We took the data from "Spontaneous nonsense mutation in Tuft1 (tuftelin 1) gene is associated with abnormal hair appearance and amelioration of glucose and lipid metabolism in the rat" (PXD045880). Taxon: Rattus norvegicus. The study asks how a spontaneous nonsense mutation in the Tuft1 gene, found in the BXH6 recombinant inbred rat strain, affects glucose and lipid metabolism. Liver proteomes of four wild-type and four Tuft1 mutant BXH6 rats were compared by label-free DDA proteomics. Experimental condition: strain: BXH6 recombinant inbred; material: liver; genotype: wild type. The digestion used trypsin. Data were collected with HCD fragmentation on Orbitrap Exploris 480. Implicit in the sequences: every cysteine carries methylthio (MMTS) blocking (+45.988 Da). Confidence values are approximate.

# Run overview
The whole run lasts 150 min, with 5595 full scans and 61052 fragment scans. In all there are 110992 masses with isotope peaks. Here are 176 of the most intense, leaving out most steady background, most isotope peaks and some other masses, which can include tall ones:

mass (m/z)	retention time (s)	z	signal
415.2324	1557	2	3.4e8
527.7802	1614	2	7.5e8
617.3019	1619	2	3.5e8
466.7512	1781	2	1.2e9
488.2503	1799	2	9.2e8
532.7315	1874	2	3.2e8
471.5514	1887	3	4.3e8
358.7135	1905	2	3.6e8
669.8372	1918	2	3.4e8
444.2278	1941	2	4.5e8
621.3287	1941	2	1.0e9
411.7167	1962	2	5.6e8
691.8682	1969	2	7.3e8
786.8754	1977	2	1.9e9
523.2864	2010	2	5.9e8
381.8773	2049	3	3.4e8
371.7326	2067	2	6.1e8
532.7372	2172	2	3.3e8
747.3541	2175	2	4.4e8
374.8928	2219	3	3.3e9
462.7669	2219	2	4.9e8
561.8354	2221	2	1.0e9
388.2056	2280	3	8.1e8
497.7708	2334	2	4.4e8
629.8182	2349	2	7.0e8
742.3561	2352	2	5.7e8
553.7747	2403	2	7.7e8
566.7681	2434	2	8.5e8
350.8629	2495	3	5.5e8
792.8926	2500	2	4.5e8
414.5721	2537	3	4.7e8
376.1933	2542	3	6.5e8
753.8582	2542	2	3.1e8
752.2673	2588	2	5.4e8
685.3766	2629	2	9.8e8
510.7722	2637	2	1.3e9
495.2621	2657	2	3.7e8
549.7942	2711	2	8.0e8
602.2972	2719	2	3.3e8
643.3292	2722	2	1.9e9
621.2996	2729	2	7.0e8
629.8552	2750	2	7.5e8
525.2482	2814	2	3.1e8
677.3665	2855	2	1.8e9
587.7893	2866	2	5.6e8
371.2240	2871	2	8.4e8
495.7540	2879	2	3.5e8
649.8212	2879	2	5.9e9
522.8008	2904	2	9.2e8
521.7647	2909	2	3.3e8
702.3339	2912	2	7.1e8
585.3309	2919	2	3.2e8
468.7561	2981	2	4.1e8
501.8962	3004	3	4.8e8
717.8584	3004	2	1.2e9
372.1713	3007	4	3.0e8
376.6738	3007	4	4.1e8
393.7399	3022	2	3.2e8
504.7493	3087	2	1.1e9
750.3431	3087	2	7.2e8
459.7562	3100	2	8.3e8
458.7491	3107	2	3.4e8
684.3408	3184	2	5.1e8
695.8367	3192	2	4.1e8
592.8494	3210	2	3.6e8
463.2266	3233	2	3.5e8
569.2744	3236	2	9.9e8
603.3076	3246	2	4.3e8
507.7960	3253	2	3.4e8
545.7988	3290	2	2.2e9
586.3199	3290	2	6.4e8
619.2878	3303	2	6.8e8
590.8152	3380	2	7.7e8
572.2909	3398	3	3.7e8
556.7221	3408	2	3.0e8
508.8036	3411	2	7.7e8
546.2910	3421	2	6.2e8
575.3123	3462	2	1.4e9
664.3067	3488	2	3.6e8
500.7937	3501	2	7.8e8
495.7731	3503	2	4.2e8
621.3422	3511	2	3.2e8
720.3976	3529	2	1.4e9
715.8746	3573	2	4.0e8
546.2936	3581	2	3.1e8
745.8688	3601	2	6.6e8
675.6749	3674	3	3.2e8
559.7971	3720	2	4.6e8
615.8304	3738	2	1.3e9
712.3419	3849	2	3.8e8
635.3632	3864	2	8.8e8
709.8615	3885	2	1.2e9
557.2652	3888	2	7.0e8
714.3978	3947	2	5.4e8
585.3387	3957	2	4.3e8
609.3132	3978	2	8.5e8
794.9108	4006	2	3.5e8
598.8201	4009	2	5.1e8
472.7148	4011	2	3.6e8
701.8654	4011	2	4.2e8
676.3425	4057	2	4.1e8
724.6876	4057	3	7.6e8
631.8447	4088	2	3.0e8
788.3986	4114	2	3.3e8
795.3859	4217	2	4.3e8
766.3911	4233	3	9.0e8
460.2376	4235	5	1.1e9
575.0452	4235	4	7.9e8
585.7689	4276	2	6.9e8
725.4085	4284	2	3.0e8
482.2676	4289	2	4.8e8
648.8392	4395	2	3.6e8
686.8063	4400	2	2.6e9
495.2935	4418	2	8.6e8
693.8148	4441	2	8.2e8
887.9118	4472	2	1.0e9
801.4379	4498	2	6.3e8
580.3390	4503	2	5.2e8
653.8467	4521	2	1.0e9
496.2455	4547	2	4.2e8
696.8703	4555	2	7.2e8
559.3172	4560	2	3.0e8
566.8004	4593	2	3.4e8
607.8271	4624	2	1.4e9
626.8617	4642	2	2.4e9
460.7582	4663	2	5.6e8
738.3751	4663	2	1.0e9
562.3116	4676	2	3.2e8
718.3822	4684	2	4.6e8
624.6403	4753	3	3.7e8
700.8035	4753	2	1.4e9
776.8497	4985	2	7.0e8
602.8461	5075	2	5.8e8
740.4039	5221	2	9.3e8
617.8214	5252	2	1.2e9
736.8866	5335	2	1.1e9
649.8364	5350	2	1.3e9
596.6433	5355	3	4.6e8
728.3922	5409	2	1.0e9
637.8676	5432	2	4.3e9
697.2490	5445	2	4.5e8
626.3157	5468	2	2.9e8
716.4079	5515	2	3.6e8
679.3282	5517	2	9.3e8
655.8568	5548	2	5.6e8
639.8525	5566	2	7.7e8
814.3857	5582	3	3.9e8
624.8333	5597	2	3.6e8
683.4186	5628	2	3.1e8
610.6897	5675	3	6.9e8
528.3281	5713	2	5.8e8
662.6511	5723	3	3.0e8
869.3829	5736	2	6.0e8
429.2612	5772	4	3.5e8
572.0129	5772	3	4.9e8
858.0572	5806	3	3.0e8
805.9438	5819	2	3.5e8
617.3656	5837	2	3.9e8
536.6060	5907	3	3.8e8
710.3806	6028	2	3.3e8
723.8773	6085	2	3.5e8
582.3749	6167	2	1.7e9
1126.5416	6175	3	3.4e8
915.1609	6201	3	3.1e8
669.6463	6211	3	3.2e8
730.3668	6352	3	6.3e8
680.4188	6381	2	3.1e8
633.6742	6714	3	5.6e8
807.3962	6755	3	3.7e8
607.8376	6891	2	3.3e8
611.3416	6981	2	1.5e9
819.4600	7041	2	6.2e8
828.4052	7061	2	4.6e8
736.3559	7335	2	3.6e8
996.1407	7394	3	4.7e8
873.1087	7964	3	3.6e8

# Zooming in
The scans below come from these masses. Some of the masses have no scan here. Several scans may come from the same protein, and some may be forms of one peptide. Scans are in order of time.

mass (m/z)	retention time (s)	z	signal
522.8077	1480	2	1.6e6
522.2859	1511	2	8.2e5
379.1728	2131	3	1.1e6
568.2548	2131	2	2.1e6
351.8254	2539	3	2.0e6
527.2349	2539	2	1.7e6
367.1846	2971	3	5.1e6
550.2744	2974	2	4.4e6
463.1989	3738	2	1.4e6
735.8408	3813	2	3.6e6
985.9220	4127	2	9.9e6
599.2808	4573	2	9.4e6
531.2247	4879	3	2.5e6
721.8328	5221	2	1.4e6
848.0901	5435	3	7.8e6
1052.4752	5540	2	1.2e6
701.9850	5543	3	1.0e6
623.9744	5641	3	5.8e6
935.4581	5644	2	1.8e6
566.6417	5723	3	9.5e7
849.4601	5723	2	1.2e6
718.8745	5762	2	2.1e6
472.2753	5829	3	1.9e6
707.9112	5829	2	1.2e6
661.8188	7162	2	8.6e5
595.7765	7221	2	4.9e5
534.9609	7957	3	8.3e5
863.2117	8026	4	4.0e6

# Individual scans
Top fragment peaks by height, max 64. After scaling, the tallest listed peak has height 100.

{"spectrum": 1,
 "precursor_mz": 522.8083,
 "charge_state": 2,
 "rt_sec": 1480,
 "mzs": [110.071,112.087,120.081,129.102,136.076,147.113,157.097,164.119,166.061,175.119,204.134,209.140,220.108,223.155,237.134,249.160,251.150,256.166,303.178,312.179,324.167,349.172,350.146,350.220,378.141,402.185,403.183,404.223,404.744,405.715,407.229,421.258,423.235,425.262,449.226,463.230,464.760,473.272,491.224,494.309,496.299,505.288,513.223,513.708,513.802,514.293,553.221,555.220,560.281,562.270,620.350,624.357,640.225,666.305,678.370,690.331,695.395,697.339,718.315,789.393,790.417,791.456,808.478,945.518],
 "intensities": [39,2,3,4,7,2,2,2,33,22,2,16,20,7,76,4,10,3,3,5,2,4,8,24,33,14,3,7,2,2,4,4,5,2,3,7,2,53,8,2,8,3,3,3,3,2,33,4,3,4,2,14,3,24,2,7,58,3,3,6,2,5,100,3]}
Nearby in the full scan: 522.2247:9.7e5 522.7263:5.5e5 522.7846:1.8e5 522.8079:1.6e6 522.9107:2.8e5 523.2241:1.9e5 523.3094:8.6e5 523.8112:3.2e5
What each peak is:
mz,ion
175.119,y1 +R
312.179,y2 +H
425.262,y3 +L
496.299,y4 +A
624.357,y5 +Q
695.395,y6 +A
808.478,y7 +L
404.744,y7^2+
473.272,y8^2+ +H
237.134,b2 +VH
350.220,b3 +L
421.258,b4 +A
620.350,b6 +QA
678.370,y6-NH3
791.456,y7-NH3
464.760,y8-NH3^2+
209.140,a2
513.802,prec-H2O^2+
514.293,prec-NH3^2+
223.155,HL-CO internal
251.150,HL internal
110.071,imm H
112.087,imm R-NH3
Best candidate: VHLAQALHR
ID confidence: 99%
Not ruled out: none
From: Exportin-2 (Cse1l, A0ABK0L107)

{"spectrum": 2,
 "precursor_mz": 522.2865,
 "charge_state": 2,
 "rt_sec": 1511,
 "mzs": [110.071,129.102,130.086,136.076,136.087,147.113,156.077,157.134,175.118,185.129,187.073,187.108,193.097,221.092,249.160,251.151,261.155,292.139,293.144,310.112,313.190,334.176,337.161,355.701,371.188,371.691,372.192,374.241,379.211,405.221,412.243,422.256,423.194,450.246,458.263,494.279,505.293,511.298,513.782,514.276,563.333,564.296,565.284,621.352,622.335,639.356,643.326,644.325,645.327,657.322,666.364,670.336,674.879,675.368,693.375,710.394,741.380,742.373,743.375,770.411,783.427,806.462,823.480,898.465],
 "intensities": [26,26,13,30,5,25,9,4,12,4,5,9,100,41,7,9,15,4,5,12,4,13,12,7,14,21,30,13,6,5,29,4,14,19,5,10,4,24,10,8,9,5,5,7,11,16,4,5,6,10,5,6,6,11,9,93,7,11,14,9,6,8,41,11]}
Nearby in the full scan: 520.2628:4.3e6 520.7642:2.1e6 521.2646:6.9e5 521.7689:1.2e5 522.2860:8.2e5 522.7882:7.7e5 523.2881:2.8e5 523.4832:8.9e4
What each peak is:
mz,ion
147.113,y1 +K
261.155,y2 +N
374.241,y3 +L
511.298,y4 +H
639.356,y5 +Q
710.394,y6 +A
355.701,y6^2+
823.480,y7 +I
412.243,y7^2+
221.092,b2 +GY
334.176,b3 +I
670.336,b6 +AQH
129.102,y1-H2O
130.086,y1-NH3
494.279,y4-NH3
622.335,y5-NH3
693.375,y6-NH3
806.462,y7-NH3
193.097,a2
157.134,IA-CO internal
185.129,IA internal
251.151,HL internal
313.190,IAQ internal
337.161,AQH internal
379.211,QHL internal
450.246,IAQH internal
110.071,imm H
136.076,imm Y
Best candidate: GYIAQHLNK
ID confidence: 99%
Not ruled out: none
From: Arginine-hydroxylase NDUFAF5, mitochondrial (Ndufaf5, B2GV71)

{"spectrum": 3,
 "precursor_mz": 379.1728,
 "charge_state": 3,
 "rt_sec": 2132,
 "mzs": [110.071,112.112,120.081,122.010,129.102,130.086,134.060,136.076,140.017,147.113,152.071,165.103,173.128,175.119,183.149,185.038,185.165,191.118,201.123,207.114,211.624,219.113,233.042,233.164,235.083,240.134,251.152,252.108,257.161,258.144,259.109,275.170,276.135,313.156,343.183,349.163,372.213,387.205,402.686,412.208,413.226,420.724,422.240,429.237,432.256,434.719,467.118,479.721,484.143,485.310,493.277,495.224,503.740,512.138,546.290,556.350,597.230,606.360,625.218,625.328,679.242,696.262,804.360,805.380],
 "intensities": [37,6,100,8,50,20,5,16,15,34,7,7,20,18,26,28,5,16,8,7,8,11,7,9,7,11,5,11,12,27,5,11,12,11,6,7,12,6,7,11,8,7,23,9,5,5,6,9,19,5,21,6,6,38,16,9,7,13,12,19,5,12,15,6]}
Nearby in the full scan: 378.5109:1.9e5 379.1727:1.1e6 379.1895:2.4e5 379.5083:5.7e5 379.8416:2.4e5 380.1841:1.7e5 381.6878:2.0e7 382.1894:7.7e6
What each peak is:
mz,ion
147.113,y1 +K
275.170,y2 +Q
422.240,y3 +F
211.624,y3^2+
493.277,y4 +A
606.360,y5 +L
372.213,y6^2+ +H
429.237,y7^2+ +N
503.740,y8^2+ +C
129.102,y1-H2O
130.086,y1-NH3
257.161,y2-H2O
258.144,y2-NH3
420.724,y7-NH3^2+
495.224,y8-NH3^2+
512.138,b4-H2O
625.218,b5-H2O
696.262,b6-H2O
191.118,AF-CO internal
219.113,AF internal
251.152,HL internal
252.108,NH internal
276.135,FQ internal
110.071,imm H
120.081,imm F
Best candidate: ECNHLAFQK
ID confidence: 99%
Not ruled out: none
From: ATP-dependent (S)-NAD(P)H-hydrate dehydratase (Naxd, D4AAT7)

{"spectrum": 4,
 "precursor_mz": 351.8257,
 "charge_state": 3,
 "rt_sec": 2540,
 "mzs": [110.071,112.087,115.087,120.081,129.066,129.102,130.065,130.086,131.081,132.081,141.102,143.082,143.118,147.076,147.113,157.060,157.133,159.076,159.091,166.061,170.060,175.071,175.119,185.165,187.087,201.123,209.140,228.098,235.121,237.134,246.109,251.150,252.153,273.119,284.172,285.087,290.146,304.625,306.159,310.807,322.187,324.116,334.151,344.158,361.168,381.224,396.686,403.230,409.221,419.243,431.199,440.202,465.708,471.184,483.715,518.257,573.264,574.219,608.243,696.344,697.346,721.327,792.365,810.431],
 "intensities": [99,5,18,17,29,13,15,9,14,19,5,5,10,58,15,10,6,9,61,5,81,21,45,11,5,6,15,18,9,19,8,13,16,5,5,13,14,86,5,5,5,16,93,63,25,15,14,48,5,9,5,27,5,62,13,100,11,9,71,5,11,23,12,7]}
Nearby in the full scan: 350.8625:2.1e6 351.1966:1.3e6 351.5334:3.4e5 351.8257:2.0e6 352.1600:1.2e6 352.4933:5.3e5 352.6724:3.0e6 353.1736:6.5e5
What each peak is:
mz,ion
175.119,y1 +R
324.116,y2 +C
471.184,y3 +F
608.243,y4 +H
304.625,y4^2+
721.327,y5 +L
361.168,y5^2+
792.365,y6 +A
396.686,y6^2+
440.202,y7^2+ +S
483.715,y8^2+ +S
175.071,b2 +SS
431.199,y7-H2O^2+
157.060,b2-H2O
147.076,a2
131.081,SA-CO internal
159.076,SA internal
228.098,SSA-H2O internal
246.109,SSA internal
251.150,LH internal
322.187,ALH internal
409.221,SALH internal
110.071,imm H
112.087,imm R-NH3
120.081,imm F
Best candidate: SSSALHFCR
ID confidence: 99%
Not ruled out: none
From: Metabolism of cobalamin associated B (Mmab, A0ABK0L5G5)

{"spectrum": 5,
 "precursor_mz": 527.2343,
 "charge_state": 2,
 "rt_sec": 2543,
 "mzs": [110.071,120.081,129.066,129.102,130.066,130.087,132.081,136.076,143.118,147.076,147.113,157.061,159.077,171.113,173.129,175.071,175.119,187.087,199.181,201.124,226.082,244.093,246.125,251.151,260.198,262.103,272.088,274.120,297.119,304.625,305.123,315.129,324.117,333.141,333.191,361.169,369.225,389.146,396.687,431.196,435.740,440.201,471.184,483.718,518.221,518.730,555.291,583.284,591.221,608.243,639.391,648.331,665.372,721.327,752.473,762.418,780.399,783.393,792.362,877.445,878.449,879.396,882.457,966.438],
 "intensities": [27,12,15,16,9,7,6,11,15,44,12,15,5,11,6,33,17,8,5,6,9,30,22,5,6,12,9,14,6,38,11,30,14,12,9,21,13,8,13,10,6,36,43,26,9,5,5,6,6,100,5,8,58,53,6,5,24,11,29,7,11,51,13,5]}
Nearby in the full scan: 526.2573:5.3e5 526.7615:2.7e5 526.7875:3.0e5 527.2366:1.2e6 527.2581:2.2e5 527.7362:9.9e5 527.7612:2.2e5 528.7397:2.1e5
Same neutral mass as scan 4, in a different charge state and at about the same time. The peaks in common include scan 4's y4, y4^2+, y5, y5^2+, y6, y6^2+, y7^2+ and y8^2+.
What each peak is:
mz,ion
175.119,y1 +R
324.117,y2 +C
471.184,y3 +F
608.243,y4 +H
304.625,y4^2+
721.327,y5 +L
361.169,y5^2+
792.362,y6 +A
396.687,y6^2+
879.396,y7 +S
440.201,y7^2+
483.718,y8^2+ +S
175.071,b2 +SS
262.103,b3 +S
333.141,b4 +A
583.284,b6 +LH
591.221,y4-NH3
431.196,y7-H2O^2+
157.061,b2-H2O
244.093,b3-H2O
315.129,b4-H2O
147.076,a2
555.291,a6
159.077,SA internal
251.151,LH internal
110.071,imm H
120.081,imm F
Best candidate: SSSALHFCR
ID confidence: 99%
Not ruled out: none
From: Metabolism of cobalamin associated B (Mmab, A0ABK0L5G5)

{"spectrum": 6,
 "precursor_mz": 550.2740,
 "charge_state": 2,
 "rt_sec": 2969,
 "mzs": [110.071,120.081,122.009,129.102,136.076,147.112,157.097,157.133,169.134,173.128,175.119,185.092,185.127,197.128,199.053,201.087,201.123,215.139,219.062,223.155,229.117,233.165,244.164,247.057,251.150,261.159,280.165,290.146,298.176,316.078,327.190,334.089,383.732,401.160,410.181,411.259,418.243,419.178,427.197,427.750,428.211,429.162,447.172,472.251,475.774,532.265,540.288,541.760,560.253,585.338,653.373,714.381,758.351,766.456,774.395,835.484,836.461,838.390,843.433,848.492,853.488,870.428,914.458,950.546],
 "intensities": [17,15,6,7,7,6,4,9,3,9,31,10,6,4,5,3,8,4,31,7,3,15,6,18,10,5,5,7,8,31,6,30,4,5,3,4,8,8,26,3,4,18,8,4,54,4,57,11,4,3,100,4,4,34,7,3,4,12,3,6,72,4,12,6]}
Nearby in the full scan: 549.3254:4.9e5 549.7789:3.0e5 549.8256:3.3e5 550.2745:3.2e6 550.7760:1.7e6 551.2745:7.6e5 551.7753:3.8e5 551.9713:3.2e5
What each peak is:
mz,ion
175.119,y1 +R
290.146,y2 +D
540.288,y4 +LH
653.373,y5 +I
327.190,y5^2+
766.456,y6 +I
383.732,y6^2+
853.488,y7 +S
950.546,y8 +P
475.774,y8^2+
247.057,b2 +CP
334.089,b3 +S
447.172,b4 +I
560.253,b5 +I
410.181,y3-NH3
835.484,y7-H2O
836.461,y7-NH3
418.243,y7-H2O^2+
316.078,b3-H2O
429.162,b4-H2O
122.009,a1
219.062,a2
419.178,a4
532.265,a5
541.760,prec-NH3^2+
157.097,PS-CO internal
173.128,SI-CO internal
185.092,PS internal
201.123,SI internal
223.155,LH-CO internal
251.150,LH internal
280.165,PSI-H2O internal
298.176,PSI internal
411.259,PSII internal
110.071,imm H
Best candidate: CPSIILHDR
ID confidence: 99%
Not ruled out: none
From: Prenylcysteine oxidase 1 (Pcyox1, Q99ML5)

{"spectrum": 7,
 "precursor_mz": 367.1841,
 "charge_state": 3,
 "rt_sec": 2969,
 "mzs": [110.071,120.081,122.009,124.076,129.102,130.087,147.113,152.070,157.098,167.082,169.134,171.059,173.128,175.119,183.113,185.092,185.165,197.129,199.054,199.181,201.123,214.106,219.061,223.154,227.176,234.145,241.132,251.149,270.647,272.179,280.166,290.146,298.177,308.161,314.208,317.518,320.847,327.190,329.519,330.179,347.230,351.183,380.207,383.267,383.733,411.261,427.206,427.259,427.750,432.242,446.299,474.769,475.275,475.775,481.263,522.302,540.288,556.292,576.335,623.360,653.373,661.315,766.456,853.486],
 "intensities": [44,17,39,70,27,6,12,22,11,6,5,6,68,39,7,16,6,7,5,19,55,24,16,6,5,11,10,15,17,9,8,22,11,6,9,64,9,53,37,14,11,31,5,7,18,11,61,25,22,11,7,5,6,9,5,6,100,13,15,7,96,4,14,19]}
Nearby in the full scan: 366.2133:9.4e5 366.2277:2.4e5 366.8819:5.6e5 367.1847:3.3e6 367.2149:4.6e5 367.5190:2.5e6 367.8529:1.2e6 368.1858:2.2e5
The same neutral mass as scan 6, in a different charge state and at about the same time. The peaks in common include that scan's y2, y4, y5, y5^2+, y6, y6^2+, y7 and y8^2+.
What each peak is:
mz,ion
175.119,y1 +R
290.146,y2 +D
427.206,y3 +H
214.106,y3^2+
540.288,y4 +L
270.647,y4^2+
653.373,y5 +I
327.190,y5^2+
766.456,y6 +I
383.733,y6^2+
853.486,y7 +S
475.775,y8^2+ +P
317.518,y8^3+
122.009,a1
219.061,a2
157.098,PS-CO internal
167.082,PS-H2O internal
173.128,SI-CO internal
183.113,SI-H2O internal
185.092,PS internal
199.181,II-CO internal
201.123,SI internal
223.154,LH-CO internal
227.176,II internal
251.149,LH internal
280.166,PSI-H2O internal
298.177,PSI internal
314.208,SII internal
411.261,PSII internal
110.071,imm H
Best candidate: CPSIILHDR
ID confidence: 99%
Not ruled out: none
From: Prenylcysteine oxidase 1 (Pcyox1, Q99ML5)

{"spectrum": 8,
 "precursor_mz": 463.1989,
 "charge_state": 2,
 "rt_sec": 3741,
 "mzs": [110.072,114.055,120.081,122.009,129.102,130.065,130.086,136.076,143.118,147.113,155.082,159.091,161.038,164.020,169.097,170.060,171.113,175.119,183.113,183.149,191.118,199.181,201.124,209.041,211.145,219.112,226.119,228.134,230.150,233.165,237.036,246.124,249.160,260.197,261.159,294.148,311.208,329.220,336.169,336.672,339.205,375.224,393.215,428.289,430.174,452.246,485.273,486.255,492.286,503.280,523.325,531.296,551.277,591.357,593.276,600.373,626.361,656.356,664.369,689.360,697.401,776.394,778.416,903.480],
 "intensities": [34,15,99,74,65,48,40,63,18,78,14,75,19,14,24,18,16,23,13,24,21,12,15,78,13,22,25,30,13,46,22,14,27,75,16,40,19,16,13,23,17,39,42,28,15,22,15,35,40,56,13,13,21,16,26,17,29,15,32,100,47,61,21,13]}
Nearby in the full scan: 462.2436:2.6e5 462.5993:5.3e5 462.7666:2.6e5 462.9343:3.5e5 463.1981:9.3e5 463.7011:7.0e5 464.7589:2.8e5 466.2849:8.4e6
What each peak is:
mz,ion
147.113,y1 +K
260.197,y2 +L
375.224,y3 +D
503.280,y4 +Q
689.360,y5 +W
776.394,y6 +S
237.036,b2 +CS
129.102,y1-H2O
130.086,y1-NH3
485.273,y4-H2O
486.255,y4-NH3
336.672,y5-NH3^2+
122.009,a1
209.041,a2
430.174,WQD internal
159.091,imm W
Best candidate: CSWQDLK
ID confidence: 99%
Not ruled out: none
From: Serine and arginine rich splicing factor 4 (Srsf4, G3V798)

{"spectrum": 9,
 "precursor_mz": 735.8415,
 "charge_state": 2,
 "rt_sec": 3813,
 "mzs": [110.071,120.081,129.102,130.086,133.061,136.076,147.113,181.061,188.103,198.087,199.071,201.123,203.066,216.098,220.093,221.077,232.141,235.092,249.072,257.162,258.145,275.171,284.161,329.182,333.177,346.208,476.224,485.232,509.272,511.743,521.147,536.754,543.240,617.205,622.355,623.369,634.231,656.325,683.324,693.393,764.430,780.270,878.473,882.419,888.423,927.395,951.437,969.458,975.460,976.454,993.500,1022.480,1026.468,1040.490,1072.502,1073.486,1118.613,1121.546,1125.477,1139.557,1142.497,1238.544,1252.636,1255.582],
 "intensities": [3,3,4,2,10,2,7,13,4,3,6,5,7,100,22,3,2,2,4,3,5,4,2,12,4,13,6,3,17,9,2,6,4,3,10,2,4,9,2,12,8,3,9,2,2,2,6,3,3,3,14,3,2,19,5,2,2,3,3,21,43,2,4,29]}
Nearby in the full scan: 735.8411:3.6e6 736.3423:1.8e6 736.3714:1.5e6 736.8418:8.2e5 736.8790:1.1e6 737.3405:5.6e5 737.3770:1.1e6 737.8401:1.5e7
What each peak is:
mz,ion
147.113,y1 +K
275.171,y2 +Q
346.208,y3 +A
509.272,y4 +Y
622.355,y5 +L
693.393,y6 +A
764.430,y7 +A
878.473,y8 +N
993.500,y9 +D
1142.497,y10 +C
1255.582,y11 +I
216.098,b2 +SQ
329.182,b3 +I
1125.477,b10
129.102,y1-H2O
130.086,y1-NH3
257.162,y2-H2O
258.145,y2-NH3
1238.544,y11-NH3
683.324,y12-H2O^2+
198.087,b2-H2O
199.071,b2-NH3
188.103,a2
136.076,imm Y
Best candidate: SQICDNAALYAQK
ID confidence: 99%
Not ruled out: none
From: Exportin-2 (Cse1l, A0ABK0L107)

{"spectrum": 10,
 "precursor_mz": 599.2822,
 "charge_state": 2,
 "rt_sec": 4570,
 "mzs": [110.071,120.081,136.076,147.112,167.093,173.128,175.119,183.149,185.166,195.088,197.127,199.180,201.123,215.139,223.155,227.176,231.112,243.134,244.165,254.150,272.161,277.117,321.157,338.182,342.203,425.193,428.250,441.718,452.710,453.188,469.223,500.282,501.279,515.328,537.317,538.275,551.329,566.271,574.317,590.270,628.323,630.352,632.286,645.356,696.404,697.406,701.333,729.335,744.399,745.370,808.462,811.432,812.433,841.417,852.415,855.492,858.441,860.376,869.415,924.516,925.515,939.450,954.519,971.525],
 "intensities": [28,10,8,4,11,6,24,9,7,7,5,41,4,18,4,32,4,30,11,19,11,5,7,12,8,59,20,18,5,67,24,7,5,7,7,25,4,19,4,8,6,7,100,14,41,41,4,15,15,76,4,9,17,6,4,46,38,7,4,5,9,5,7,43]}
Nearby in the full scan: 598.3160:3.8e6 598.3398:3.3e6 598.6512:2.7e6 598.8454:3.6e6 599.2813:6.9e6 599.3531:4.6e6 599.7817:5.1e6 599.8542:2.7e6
What each peak is:
mz,ion
175.119,y1 +R
338.182,y2 +Y
469.223,y3 +M
632.286,y4 +Y
745.370,y5 +I
441.718,y6^2+ +H
939.450,y7 +G
453.188,b4
566.271,b5 +I
729.335,b6 +Y
860.376,b7 +M
321.157,y2-NH3
231.112,a2
425.193,a4
538.275,a5
590.270,prec-H2O^2+
110.071,imm H
120.081,imm F
136.076,imm Y
Best candidate: (pyro)-QFGHIYMYR
ID confidence: 99%
Not ruled out: none
From: Urocanate hydratase (Uroc1, D3ZIC2)
Probable second peptide in the scan: ELVPIAAQLDK/2 at m/z 598.85, with y1 147.112, b2 243.134, b3 342.203, y5 574.317, y6 645.356, y8 855.492

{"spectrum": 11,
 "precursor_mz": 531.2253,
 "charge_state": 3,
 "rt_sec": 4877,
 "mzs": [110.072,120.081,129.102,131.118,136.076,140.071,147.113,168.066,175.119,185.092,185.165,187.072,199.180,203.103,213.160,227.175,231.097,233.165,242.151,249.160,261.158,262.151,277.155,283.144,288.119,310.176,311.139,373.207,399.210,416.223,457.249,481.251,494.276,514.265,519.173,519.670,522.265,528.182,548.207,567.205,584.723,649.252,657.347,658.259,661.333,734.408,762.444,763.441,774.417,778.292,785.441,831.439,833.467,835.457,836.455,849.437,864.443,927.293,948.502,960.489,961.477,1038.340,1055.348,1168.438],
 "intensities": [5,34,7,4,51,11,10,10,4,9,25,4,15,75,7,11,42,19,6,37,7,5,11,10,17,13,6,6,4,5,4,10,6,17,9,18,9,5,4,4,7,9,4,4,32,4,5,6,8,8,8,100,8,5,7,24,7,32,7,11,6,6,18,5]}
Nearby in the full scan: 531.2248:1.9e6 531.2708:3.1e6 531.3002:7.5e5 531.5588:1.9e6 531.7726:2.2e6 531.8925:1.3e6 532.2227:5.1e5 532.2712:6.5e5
What each peak is:
mz,ion
175.119,y1 +R
262.151,y2 +S
399.210,y3 +H
548.207,y4 +C
649.252,y5 +T
778.292,y6 +E
927.293,y7 +C
1055.348,y8 +Q
528.182,y8^2+
1168.438,y9 +L
584.723,y9^2+
658.259,y10^2+ +F
277.155,b2 +LY
519.173,y8-H2O^2+
519.670,y8-NH3^2+
249.160,a2
110.072,imm H
120.081,imm F
136.076,imm Y
Best candidate: LYFLQCETCHSR
ID confidence: 99%
Not ruled out: none
From: Eukaryotic translation initiation factor 2 subunit 2 (Eif2s2, A6KI11)

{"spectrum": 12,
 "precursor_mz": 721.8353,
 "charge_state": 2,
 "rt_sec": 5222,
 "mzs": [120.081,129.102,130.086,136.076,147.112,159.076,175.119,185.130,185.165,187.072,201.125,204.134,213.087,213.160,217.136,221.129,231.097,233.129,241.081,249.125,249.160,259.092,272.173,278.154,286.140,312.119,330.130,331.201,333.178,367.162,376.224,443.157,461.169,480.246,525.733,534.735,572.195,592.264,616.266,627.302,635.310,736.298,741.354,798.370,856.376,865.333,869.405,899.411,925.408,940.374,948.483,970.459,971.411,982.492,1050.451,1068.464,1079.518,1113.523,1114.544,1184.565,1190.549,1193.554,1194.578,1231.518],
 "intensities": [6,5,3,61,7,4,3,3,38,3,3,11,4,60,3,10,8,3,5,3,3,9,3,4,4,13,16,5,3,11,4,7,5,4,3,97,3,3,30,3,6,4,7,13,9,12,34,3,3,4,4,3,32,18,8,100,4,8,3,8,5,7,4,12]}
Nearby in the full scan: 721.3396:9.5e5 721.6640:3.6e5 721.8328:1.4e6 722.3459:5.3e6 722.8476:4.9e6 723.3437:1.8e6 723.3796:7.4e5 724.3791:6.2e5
What each peak is:
mz,ion
147.112,y1 +K
278.154,y2 +M
635.310,y5 +VEE
798.370,y6 +Y
869.405,y7 +A
982.492,y8 +I
1113.523,y9 +M
1184.565,y10 +A
259.092,b2 +EE
330.130,b3 +A
461.169,b4 +M
129.102,y1-H2O
130.086,y1-NH3
241.081,b2-H2O
312.119,b3-H2O
443.157,b4-H2O
231.097,a2
136.076,imm Y
Best candidate: EEAMIAYVEEMK
ID confidence: 99%
Not ruled out: none
From: Acyl-CoA-binding domain-containing protein 5 (Acbd5, A0FKI7)

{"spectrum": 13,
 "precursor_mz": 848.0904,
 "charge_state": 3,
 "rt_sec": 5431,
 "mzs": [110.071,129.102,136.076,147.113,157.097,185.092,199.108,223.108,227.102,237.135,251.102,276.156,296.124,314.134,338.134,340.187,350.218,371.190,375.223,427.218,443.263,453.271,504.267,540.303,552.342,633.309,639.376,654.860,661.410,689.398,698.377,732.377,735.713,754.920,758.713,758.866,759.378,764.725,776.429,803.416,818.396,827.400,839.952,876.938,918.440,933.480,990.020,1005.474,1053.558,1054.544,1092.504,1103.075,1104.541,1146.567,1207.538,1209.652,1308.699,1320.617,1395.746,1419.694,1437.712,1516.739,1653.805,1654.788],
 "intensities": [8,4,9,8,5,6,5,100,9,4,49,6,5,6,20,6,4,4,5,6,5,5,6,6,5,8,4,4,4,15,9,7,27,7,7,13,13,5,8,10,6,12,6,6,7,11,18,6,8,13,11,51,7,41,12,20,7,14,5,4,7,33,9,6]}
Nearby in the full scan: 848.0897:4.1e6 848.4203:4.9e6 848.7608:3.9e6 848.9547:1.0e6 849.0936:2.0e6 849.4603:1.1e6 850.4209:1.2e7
What each peak is:
mz,ion
147.113,y1 +K
276.156,y2 +E
375.223,y3 +V
504.267,y4 +E
633.309,y5 +E
732.377,y6 +V
803.416,y7 +A
918.440,y8 +D
1005.474,y9 +S
1092.504,y10 +S
1207.538,y11 +D
1320.617,y12 +L
1419.694,y13 +V
1516.739,y14 +P
758.866,y14^2+
1653.805,y15 +H
827.400,y15^2+
876.938,y16^2+ +V
933.480,y17^2+ +I
990.020,y18^2+ +L
1054.544,y19^2+ +E
1103.075,y20^2+ +P
735.713,y20^3+
764.725,y21^3+ +S
251.102,b2 +SY
338.134,b3 +S
129.102,y1-H2O
818.396,y15-H2O^2+
223.108,a2
157.097,SP-CO internal
185.092,SP internal
199.108,PE-CO internal
227.102,PE internal
237.135,VH internal
296.124,SPE-H2O internal
314.134,SPE internal
340.187,PEL internal
350.218,IVH internal
427.218,SPEL internal
453.271,PELI internal
552.342,PELIV internal
689.398,PELIVH internal
110.071,imm H
136.076,imm Y
Best candidate: SYSPELIVHPVLDSSDAVEEVEK
ID confidence: 99%
Not ruled out: none
From: ATP-dependent (S)-NAD(P)H-hydrate dehydratase (Naxd, D4AAT7)

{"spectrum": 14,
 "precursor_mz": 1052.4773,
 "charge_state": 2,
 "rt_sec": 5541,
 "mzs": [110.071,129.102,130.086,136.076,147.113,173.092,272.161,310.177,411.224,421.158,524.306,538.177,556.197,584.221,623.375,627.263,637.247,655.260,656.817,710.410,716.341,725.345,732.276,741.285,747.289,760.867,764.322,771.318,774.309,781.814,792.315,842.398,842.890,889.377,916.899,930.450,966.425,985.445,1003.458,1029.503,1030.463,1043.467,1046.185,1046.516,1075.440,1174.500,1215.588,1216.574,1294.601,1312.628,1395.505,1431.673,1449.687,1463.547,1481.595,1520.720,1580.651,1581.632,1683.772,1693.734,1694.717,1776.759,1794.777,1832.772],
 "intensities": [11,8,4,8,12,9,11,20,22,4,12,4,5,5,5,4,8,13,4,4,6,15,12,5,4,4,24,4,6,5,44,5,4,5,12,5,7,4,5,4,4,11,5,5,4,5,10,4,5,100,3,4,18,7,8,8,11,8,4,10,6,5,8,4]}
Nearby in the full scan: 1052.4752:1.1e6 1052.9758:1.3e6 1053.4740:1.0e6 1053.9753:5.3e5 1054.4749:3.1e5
What each peak is:
mz,ion
147.113,y1 +K
310.177,y2 +Y
411.224,y3 +T
524.306,y4 +L
623.375,y5 +V
710.410,y6 +S
930.450,y8 +CA
1029.503,y9 +V
1215.588,y11 +GE
1312.628,y12 +P
656.817,y12^2+
1449.687,y13 +H
725.345,y13^2+
1520.720,y14 +A
760.867,y14^2+
1683.772,y15 +Y
842.398,y15^2+
1832.772,y16 +C
916.899,y16^2+
966.425,y17^2+ +V
173.092,b2 +TA
272.161,b3 +V
421.158,b4 +C
584.221,b5 +Y
655.260,b6 +A
792.315,b7 +H
889.377,b8 +P
1075.440,b10 +GE
1174.500,b11 +V
1481.595,b14 +CAS
741.285,b14^2+
1580.651,b15 +V
1693.734,b16 +L
1794.777,b17 +T
129.102,y1-H2O
130.086,y1-NH3
1294.601,y12-H2O
1431.673,y13-H2O
716.341,y13-H2O^2+
637.247,b6-H2O
774.309,b7-H2O
1463.547,b14-H2O
732.276,b14-H2O^2+
781.814,b15-H2O^2+
1776.759,b17-H2O
627.263,a6
764.322,a7
1043.467,prec-H2O^2+
110.071,imm H
136.076,imm Y
Best candidate: TAVCYAHPGEVCASVLTYK
ID confidence: 99%
Not ruled out: none
From: Urinary protein 4 (LOC100360095, D3ZIF6)

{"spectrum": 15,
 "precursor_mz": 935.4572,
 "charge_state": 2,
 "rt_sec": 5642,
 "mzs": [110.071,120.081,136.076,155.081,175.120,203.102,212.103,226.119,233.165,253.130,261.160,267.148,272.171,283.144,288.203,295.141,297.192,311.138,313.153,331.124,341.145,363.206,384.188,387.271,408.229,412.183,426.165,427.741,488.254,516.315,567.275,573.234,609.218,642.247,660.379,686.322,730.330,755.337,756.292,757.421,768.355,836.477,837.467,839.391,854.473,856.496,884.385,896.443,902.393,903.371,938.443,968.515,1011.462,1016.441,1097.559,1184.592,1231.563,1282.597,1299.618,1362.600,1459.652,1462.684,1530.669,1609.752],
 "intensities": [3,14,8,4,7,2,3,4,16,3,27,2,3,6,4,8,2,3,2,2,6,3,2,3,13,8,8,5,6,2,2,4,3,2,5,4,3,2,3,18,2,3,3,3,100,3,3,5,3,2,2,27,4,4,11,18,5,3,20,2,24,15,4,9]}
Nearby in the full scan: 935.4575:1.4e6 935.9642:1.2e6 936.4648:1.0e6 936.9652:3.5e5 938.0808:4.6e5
What each peak is:
mz,ion
175.120,y1 +R
288.203,y2 +L
387.271,y3 +V
516.315,y4 +E
757.421,y7 +PGS
854.473,y8 +P
427.741,y8^2+
968.515,y9 +N
1097.559,y10 +E
1184.592,y11 +S
1299.618,y12 +D
1462.684,y13 +Y
1609.752,y14 +F
261.160,b2 +IF
408.229,b3 +F
686.322,b5 +YD
902.393,b7 +SE
1016.441,b8 +N
1282.597,y12-NH3
755.337,b6-H2O
884.385,b7-H2O
233.165,a2
155.081,PG internal
212.103,NP internal
283.144,FY-CO internal
311.138,FY internal
331.124,SEN internal
341.145,ENP internal
426.165,FYD internal
567.275,PPGSEV internal
573.234,FFYD internal
120.081,imm F
136.076,imm Y
Best candidate: IFFYDSENPPGSEVLR
ID confidence: 99%
Not ruled out: none
From: Serum paraoxonase/arylesterase 1 (Pon1, P55159)

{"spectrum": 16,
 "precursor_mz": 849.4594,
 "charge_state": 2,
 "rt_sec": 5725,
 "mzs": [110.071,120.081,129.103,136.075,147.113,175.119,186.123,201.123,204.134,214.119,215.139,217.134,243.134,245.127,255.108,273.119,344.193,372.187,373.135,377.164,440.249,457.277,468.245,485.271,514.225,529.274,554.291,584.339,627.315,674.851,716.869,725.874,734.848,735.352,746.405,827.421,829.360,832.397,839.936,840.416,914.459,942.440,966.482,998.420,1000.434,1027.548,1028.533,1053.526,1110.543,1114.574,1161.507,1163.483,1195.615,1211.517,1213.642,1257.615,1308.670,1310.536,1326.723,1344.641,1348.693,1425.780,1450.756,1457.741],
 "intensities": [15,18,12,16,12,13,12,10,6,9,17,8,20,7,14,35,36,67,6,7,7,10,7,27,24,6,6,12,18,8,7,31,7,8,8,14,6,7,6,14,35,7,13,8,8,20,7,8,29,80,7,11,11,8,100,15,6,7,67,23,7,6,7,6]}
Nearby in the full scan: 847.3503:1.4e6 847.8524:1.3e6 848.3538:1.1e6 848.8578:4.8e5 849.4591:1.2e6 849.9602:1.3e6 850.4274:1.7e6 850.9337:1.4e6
What each peak is:
mz,ion
147.113,y1 +K
377.164,y3 +DD
514.225,y4 +H
627.315,y5 +L
827.421,y7 +SI
914.459,y8 +S
1027.548,y9 +L
1114.574,y10 +S
1213.642,y11 +V
1326.723,y12 +I
1425.780,y13 +V
273.119,b3 +GTN
372.187,b4 +V
485.271,b5 +I
584.339,b6 +V
129.103,y1-H2O
255.108,b3-H2O
468.245,b5-NH3
245.127,a3
344.193,a4
457.277,a5
186.123,NV-CO internal
201.123,SL internal
214.119,NV internal
110.071,imm H
Best candidate: GTNVIVSLSSILHDDK
ID confidence: 99%
Not ruled out: none
From: Cytochrome P450 2C11 (Cyp2c11, P08683)

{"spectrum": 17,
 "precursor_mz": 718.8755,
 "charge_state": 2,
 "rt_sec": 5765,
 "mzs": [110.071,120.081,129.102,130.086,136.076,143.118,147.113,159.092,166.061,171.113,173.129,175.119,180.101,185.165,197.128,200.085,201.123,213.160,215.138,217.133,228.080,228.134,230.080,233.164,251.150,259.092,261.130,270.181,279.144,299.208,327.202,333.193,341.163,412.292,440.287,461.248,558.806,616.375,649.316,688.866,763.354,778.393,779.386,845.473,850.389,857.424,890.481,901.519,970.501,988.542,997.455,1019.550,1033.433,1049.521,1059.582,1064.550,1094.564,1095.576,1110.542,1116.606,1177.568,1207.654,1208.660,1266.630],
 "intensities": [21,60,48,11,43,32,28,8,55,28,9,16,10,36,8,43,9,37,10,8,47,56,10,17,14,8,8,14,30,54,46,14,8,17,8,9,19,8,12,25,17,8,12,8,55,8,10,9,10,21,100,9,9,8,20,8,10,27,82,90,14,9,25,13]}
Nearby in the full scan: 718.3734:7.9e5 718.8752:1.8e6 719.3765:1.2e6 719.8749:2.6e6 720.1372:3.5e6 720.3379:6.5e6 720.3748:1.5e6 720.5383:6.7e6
What each peak is:
mz,ion
147.113,y1 +K
333.193,y2 +W
461.248,y3 +Q
649.316,y5 +GM
763.354,y6 +N
850.389,y7 +S
997.455,y8 +F
1110.542,y9 +I
1266.630,y11 +GV
171.113,b2 +GL
228.134,b3 +G
327.202,b4 +V
440.287,b5 +I
129.102,y1-H2O
130.086,y1-NH3
143.118,a2
299.208,a4
412.292,a5
270.181,LGV internal
120.081,imm F
159.092,imm W
Best candidate: GLGVIFSNGMQWK
ID confidence: 99%
Not ruled out: none
From: Cytochrome P450 2C11 (Cyp2c11, P08683)

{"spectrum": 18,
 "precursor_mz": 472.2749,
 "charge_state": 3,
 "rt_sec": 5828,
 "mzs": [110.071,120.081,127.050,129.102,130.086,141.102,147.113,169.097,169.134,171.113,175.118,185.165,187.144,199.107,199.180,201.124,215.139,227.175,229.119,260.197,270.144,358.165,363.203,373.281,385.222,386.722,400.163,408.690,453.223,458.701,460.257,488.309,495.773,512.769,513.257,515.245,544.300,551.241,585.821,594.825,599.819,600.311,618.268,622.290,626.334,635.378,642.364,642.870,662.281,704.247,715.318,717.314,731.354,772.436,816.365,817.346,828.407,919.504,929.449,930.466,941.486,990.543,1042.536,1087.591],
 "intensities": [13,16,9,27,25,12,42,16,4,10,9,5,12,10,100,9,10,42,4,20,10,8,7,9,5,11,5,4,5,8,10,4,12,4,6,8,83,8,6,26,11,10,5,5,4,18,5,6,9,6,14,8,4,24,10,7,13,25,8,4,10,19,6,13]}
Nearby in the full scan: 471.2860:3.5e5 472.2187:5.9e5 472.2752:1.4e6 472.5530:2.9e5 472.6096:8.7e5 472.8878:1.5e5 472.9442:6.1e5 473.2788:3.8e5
What each peak is:
mz,ion
147.113,y1 +K
260.197,y2 +L
373.281,y3 +I
187.144,y3^2+
488.309,y4 +D
635.378,y5 +F
772.436,y6 +H
386.722,y6^2+
919.504,y7 +F
460.257,y7^2+
990.543,y8 +A
495.773,y8^2+
1087.591,y9 +P
544.300,y9^2+
363.203,y9^3+
594.825,y10^2+ +T
227.175,b2 +LL
1042.536,b9
129.102,y1-H2O
130.086,y1-NH3
585.821,y10-H2O^2+
642.364,y11-H2O^2+
512.769,b9-H2O^2+
199.180,a2
141.102,PA-CO internal
169.097,PA internal
171.113,TP-CO internal
199.107,TP internal
201.124,DI-CO internal
215.139,LT internal
229.119,DI internal
270.144,TPA internal
400.163,HFD internal
453.223,PAFH internal
715.318,PAFHFD internal
110.071,imm H
120.081,imm F
642.870,y11-H2O^2+ iso1
Best candidate: LLTPAFHFDILK
ID confidence: 99%
Not ruled out: none
From: Cytochrome P450 4F6 (Cyp4f6, P51871) (or a close relative)

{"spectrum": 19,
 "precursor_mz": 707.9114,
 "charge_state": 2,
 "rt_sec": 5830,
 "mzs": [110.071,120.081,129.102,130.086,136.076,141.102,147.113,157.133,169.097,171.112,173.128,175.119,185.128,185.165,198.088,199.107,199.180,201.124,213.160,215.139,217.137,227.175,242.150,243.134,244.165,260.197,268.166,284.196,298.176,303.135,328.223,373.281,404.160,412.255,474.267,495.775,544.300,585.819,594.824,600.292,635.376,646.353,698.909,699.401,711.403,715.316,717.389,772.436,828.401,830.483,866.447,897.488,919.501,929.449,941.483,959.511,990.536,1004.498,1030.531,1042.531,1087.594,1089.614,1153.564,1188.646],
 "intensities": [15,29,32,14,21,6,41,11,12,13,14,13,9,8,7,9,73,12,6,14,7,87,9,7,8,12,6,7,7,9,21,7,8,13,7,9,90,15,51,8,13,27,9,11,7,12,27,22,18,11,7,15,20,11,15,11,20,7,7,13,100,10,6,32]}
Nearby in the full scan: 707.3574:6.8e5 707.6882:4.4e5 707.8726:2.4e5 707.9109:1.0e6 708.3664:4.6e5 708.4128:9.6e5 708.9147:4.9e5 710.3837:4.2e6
The same neutral mass as scan 18, at another charge and at about the same time. Recurring here: that scan's y5, y6, y7, y8, y8^2+, y9, y9^2+ and y10^2+.
What each peak is:
mz,ion
147.113,y1 +K
260.197,y2 +L
373.281,y3 +I
635.376,y5 +FD
772.436,y6 +H
919.501,y7 +F
990.536,y8 +A
495.775,y8^2+
1087.594,y9 +P
544.300,y9^2+
1188.646,y10 +T
594.824,y10^2+
227.175,b2 +LL
328.223,b3 +T
1042.531,b9
129.102,y1-H2O
130.086,y1-NH3
585.819,y10-H2O^2+
199.180,a2
698.909,prec-H2O^2+
699.401,prec-NH3^2+
141.102,PA-CO internal
169.097,PA internal
171.112,TP-CO internal
199.107,TP internal
215.139,LT internal
600.292,PAFHF internal
715.316,PAFHFD internal
110.071,imm H
120.081,imm F
Best candidate: LLTPAFHFDILK
ID confidence: 99%
Not ruled out: none
From: Cytochrome P450 4F6 (Cyp4f6, P51871) (or a close relative)

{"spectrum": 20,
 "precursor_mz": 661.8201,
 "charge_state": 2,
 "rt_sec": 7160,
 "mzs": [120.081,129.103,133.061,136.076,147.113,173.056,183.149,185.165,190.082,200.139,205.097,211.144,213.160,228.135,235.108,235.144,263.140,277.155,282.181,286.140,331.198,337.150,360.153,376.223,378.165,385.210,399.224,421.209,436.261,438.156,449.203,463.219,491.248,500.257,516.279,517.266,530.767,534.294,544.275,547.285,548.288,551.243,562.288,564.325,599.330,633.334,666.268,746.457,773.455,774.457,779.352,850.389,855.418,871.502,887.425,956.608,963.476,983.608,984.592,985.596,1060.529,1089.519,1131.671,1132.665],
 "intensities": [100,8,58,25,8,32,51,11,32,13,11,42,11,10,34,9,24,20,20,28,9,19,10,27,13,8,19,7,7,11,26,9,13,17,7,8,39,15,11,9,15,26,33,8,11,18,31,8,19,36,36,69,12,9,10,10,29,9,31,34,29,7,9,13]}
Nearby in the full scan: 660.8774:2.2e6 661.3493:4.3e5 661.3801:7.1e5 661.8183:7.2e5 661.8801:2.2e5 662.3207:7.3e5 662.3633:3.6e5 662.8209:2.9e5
What each peak is:
mz,ion
438.156,y4
551.243,y5 +I
666.268,y6 +D
779.352,y7 +L
850.389,y8 +A
963.476,y9 +L
1060.529,y10 +P
530.767,y10^2+
360.153,b3 +DFP
544.275,b5 +LA
235.108,a2
516.279,a5
282.181,PLA internal
286.140,DIG internal
399.224,LDIG internal
120.081,imm F
Best candidate: DFPLALDIGCGR
ID confidence: 99%
Not ruled out: none
From: Arginine-hydroxylase NDUFAF5, mitochondrial (Ndufaf5, B2GV71)

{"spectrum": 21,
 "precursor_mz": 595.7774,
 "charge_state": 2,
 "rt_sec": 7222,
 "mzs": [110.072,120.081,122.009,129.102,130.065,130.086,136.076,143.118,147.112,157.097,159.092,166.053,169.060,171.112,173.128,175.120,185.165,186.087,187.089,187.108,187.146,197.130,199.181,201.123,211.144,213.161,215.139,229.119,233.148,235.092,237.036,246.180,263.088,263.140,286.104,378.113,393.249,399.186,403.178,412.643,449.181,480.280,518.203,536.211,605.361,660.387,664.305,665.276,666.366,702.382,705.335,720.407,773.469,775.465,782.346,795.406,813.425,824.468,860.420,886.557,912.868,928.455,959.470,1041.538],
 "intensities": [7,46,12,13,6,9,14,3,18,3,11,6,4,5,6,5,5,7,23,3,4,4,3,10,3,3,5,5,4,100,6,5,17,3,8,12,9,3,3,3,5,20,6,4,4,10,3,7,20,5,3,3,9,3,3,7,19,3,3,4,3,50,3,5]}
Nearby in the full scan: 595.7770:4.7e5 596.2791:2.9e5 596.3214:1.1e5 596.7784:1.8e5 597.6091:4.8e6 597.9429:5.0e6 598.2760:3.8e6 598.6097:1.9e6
What each peak is:
mz,ion
147.112,y1 +K
246.180,y2 +V
393.249,y3 +F
480.280,y4 +S
813.425,y6 +FW
928.455,y7 +D
1041.538,y8 +L
263.088,b2 +CL
378.113,b3 +D
129.102,y1-H2O
130.086,y1-NH3
122.009,a1
235.092,a2
201.123,LD-CO internal
229.119,LD internal
449.181,DFW internal
536.211,DFWS internal
120.081,imm F
159.092,imm W
Best candidate: CLDFWSFVK
ID confidence: 99%
Not ruled out: none
From: Interferon gamma inducible protein, isoform CRA_a (Ifi47, A6HDU9)

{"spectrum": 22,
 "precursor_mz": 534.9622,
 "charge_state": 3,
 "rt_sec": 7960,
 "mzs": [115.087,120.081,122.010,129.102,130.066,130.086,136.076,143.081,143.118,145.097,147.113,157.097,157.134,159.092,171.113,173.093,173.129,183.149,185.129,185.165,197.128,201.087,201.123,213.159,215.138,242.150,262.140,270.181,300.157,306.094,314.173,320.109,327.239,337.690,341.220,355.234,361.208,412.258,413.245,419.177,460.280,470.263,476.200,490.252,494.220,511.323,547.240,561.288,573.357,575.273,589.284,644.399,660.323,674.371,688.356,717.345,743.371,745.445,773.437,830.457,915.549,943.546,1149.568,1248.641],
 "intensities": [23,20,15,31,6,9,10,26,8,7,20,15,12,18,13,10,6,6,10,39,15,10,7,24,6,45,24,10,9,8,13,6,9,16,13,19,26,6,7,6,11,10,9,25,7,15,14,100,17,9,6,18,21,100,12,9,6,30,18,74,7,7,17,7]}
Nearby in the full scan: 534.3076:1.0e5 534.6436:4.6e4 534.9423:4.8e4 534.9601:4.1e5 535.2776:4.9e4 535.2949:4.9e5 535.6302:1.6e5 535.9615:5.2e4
What each peak is:
mz,ion
147.113,y1 +K
262.140,y2 +D
361.208,y3 +V
490.252,y4 +E
561.288,y5 +A
674.371,y6 +I
337.690,y6^2+
773.437,y7 +V
830.457,y8 +G
943.546,y9 +I
1149.568,y11 +GC
1248.641,y12 +V
143.081,b2 +AA
242.150,b3 +V
355.234,b4 +I
511.323,b6 +VG
660.323,b7 +C
129.102,y1-H2O
130.086,y1-NH3
115.087,a2
327.239,a4
143.118,AV-CO internal
157.097,VG internal
157.134,IA-CO internal
171.113,AV internal
173.093,AE-CO internal
185.129,IA internal
185.165,VI-CO internal
201.087,AE internal
213.159,VI internal
270.181,IVG internal
300.157,AEV internal
306.094,VGC internal
314.173,IAE internal
320.109,GCI internal
341.220,GVIA internal
419.177,IVGC internal
Best candidate: AAVIVGCIGVIAEVDK
ID confidence: 99%
Not ruled out: none
From: Urocanate hydratase (Uroc1, D3ZIC2)

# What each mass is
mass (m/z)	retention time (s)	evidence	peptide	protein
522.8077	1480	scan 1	VHLAQALHR	Cse1l
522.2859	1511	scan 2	GYIAQHLNK	Ndufaf5
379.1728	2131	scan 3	ECNHLAFQK	Naxd
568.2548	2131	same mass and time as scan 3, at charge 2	ECNHLAFQK	Naxd
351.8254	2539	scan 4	SSSALHFCR	Mmab
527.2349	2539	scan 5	SSSALHFCR	Mmab
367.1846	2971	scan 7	CPSIILHDR	Pcyox1
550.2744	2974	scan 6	CPSIILHDR	Pcyox1
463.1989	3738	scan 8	CSWQDLK	Srsf4
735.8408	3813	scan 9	SQICDNAALYAQK	Cse1l
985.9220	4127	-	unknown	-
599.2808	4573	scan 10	(pyro)-QFGHIYMYR	Uroc1
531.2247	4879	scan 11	LYFLQCETCHSR	Eif2s2
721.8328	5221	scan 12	EEAMIAYVEEMK	Acbd5
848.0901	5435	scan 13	SYSPELIVHPVLDSSDAVEEVEK	Naxd
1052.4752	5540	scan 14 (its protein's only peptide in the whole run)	TAVCYAHPGEVCASVLTYK	Urinary protein 4 (D3ZIF6) (rests on one peptide)
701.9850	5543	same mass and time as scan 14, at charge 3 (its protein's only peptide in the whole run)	TAVCYAHPGEVCASVLTYK	Urinary protein 4 (D3ZIF6) (rests on one peptide)
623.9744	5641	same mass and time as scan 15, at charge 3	IFFYDSENPPGSEVLR	Pon1
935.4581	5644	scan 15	IFFYDSENPPGSEVLR	Pon1
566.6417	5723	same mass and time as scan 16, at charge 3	GTNVIVSLSSILHDDK	Cyp2c11
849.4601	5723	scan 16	GTNVIVSLSSILHDDK	Cyp2c11
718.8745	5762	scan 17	GLGVIFSNGMQWK	Cyp2c11
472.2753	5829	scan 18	LLTPAFHFDILK	Cyp4f6 (or a close relative)
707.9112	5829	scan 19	LLTPAFHFDILK	Cyp4f6 (or a close relative)
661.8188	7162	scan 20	DFPLALDIGCGR	Ndufaf5
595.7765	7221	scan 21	CLDFWSFVK	Ifi47
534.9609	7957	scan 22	AAVIVGCIGVIAEVDK	Uroc1
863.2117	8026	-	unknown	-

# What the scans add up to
- Scans 1 and 9: 2 peptides of Exportin-2 (Cse1l, A0ABK0L107). These scans cover residues 269-281 and 926-934 of its 978 residues.
- Scans 2 and 20: 2 peptides of Arginine-hydroxylase NDUFAF5, mitochondrial (Ndufaf5, B2GV71). These scans cover residues 89-109 of its 343 residues.
- Scans 3 and 13: 2 peptides of ATP-dependent (S)-NAD(P)H-hydrate dehydratase (Naxd, D4AAT7). These scans cover residues 114-136 and 311-319 of its 343 residues.
- Scans 10 and 22: 2 peptides of Urocanate hydratase (Uroc1, D3ZIC2). These scans cover residues 70-78 and 259-274 of its 676 residues.
- Scans 16 and 17: 2 peptides of Cytochrome P450 2C11 (Cyp2c11, P08683). These scans cover residues 109-121 and 384-399 of its 500 residues.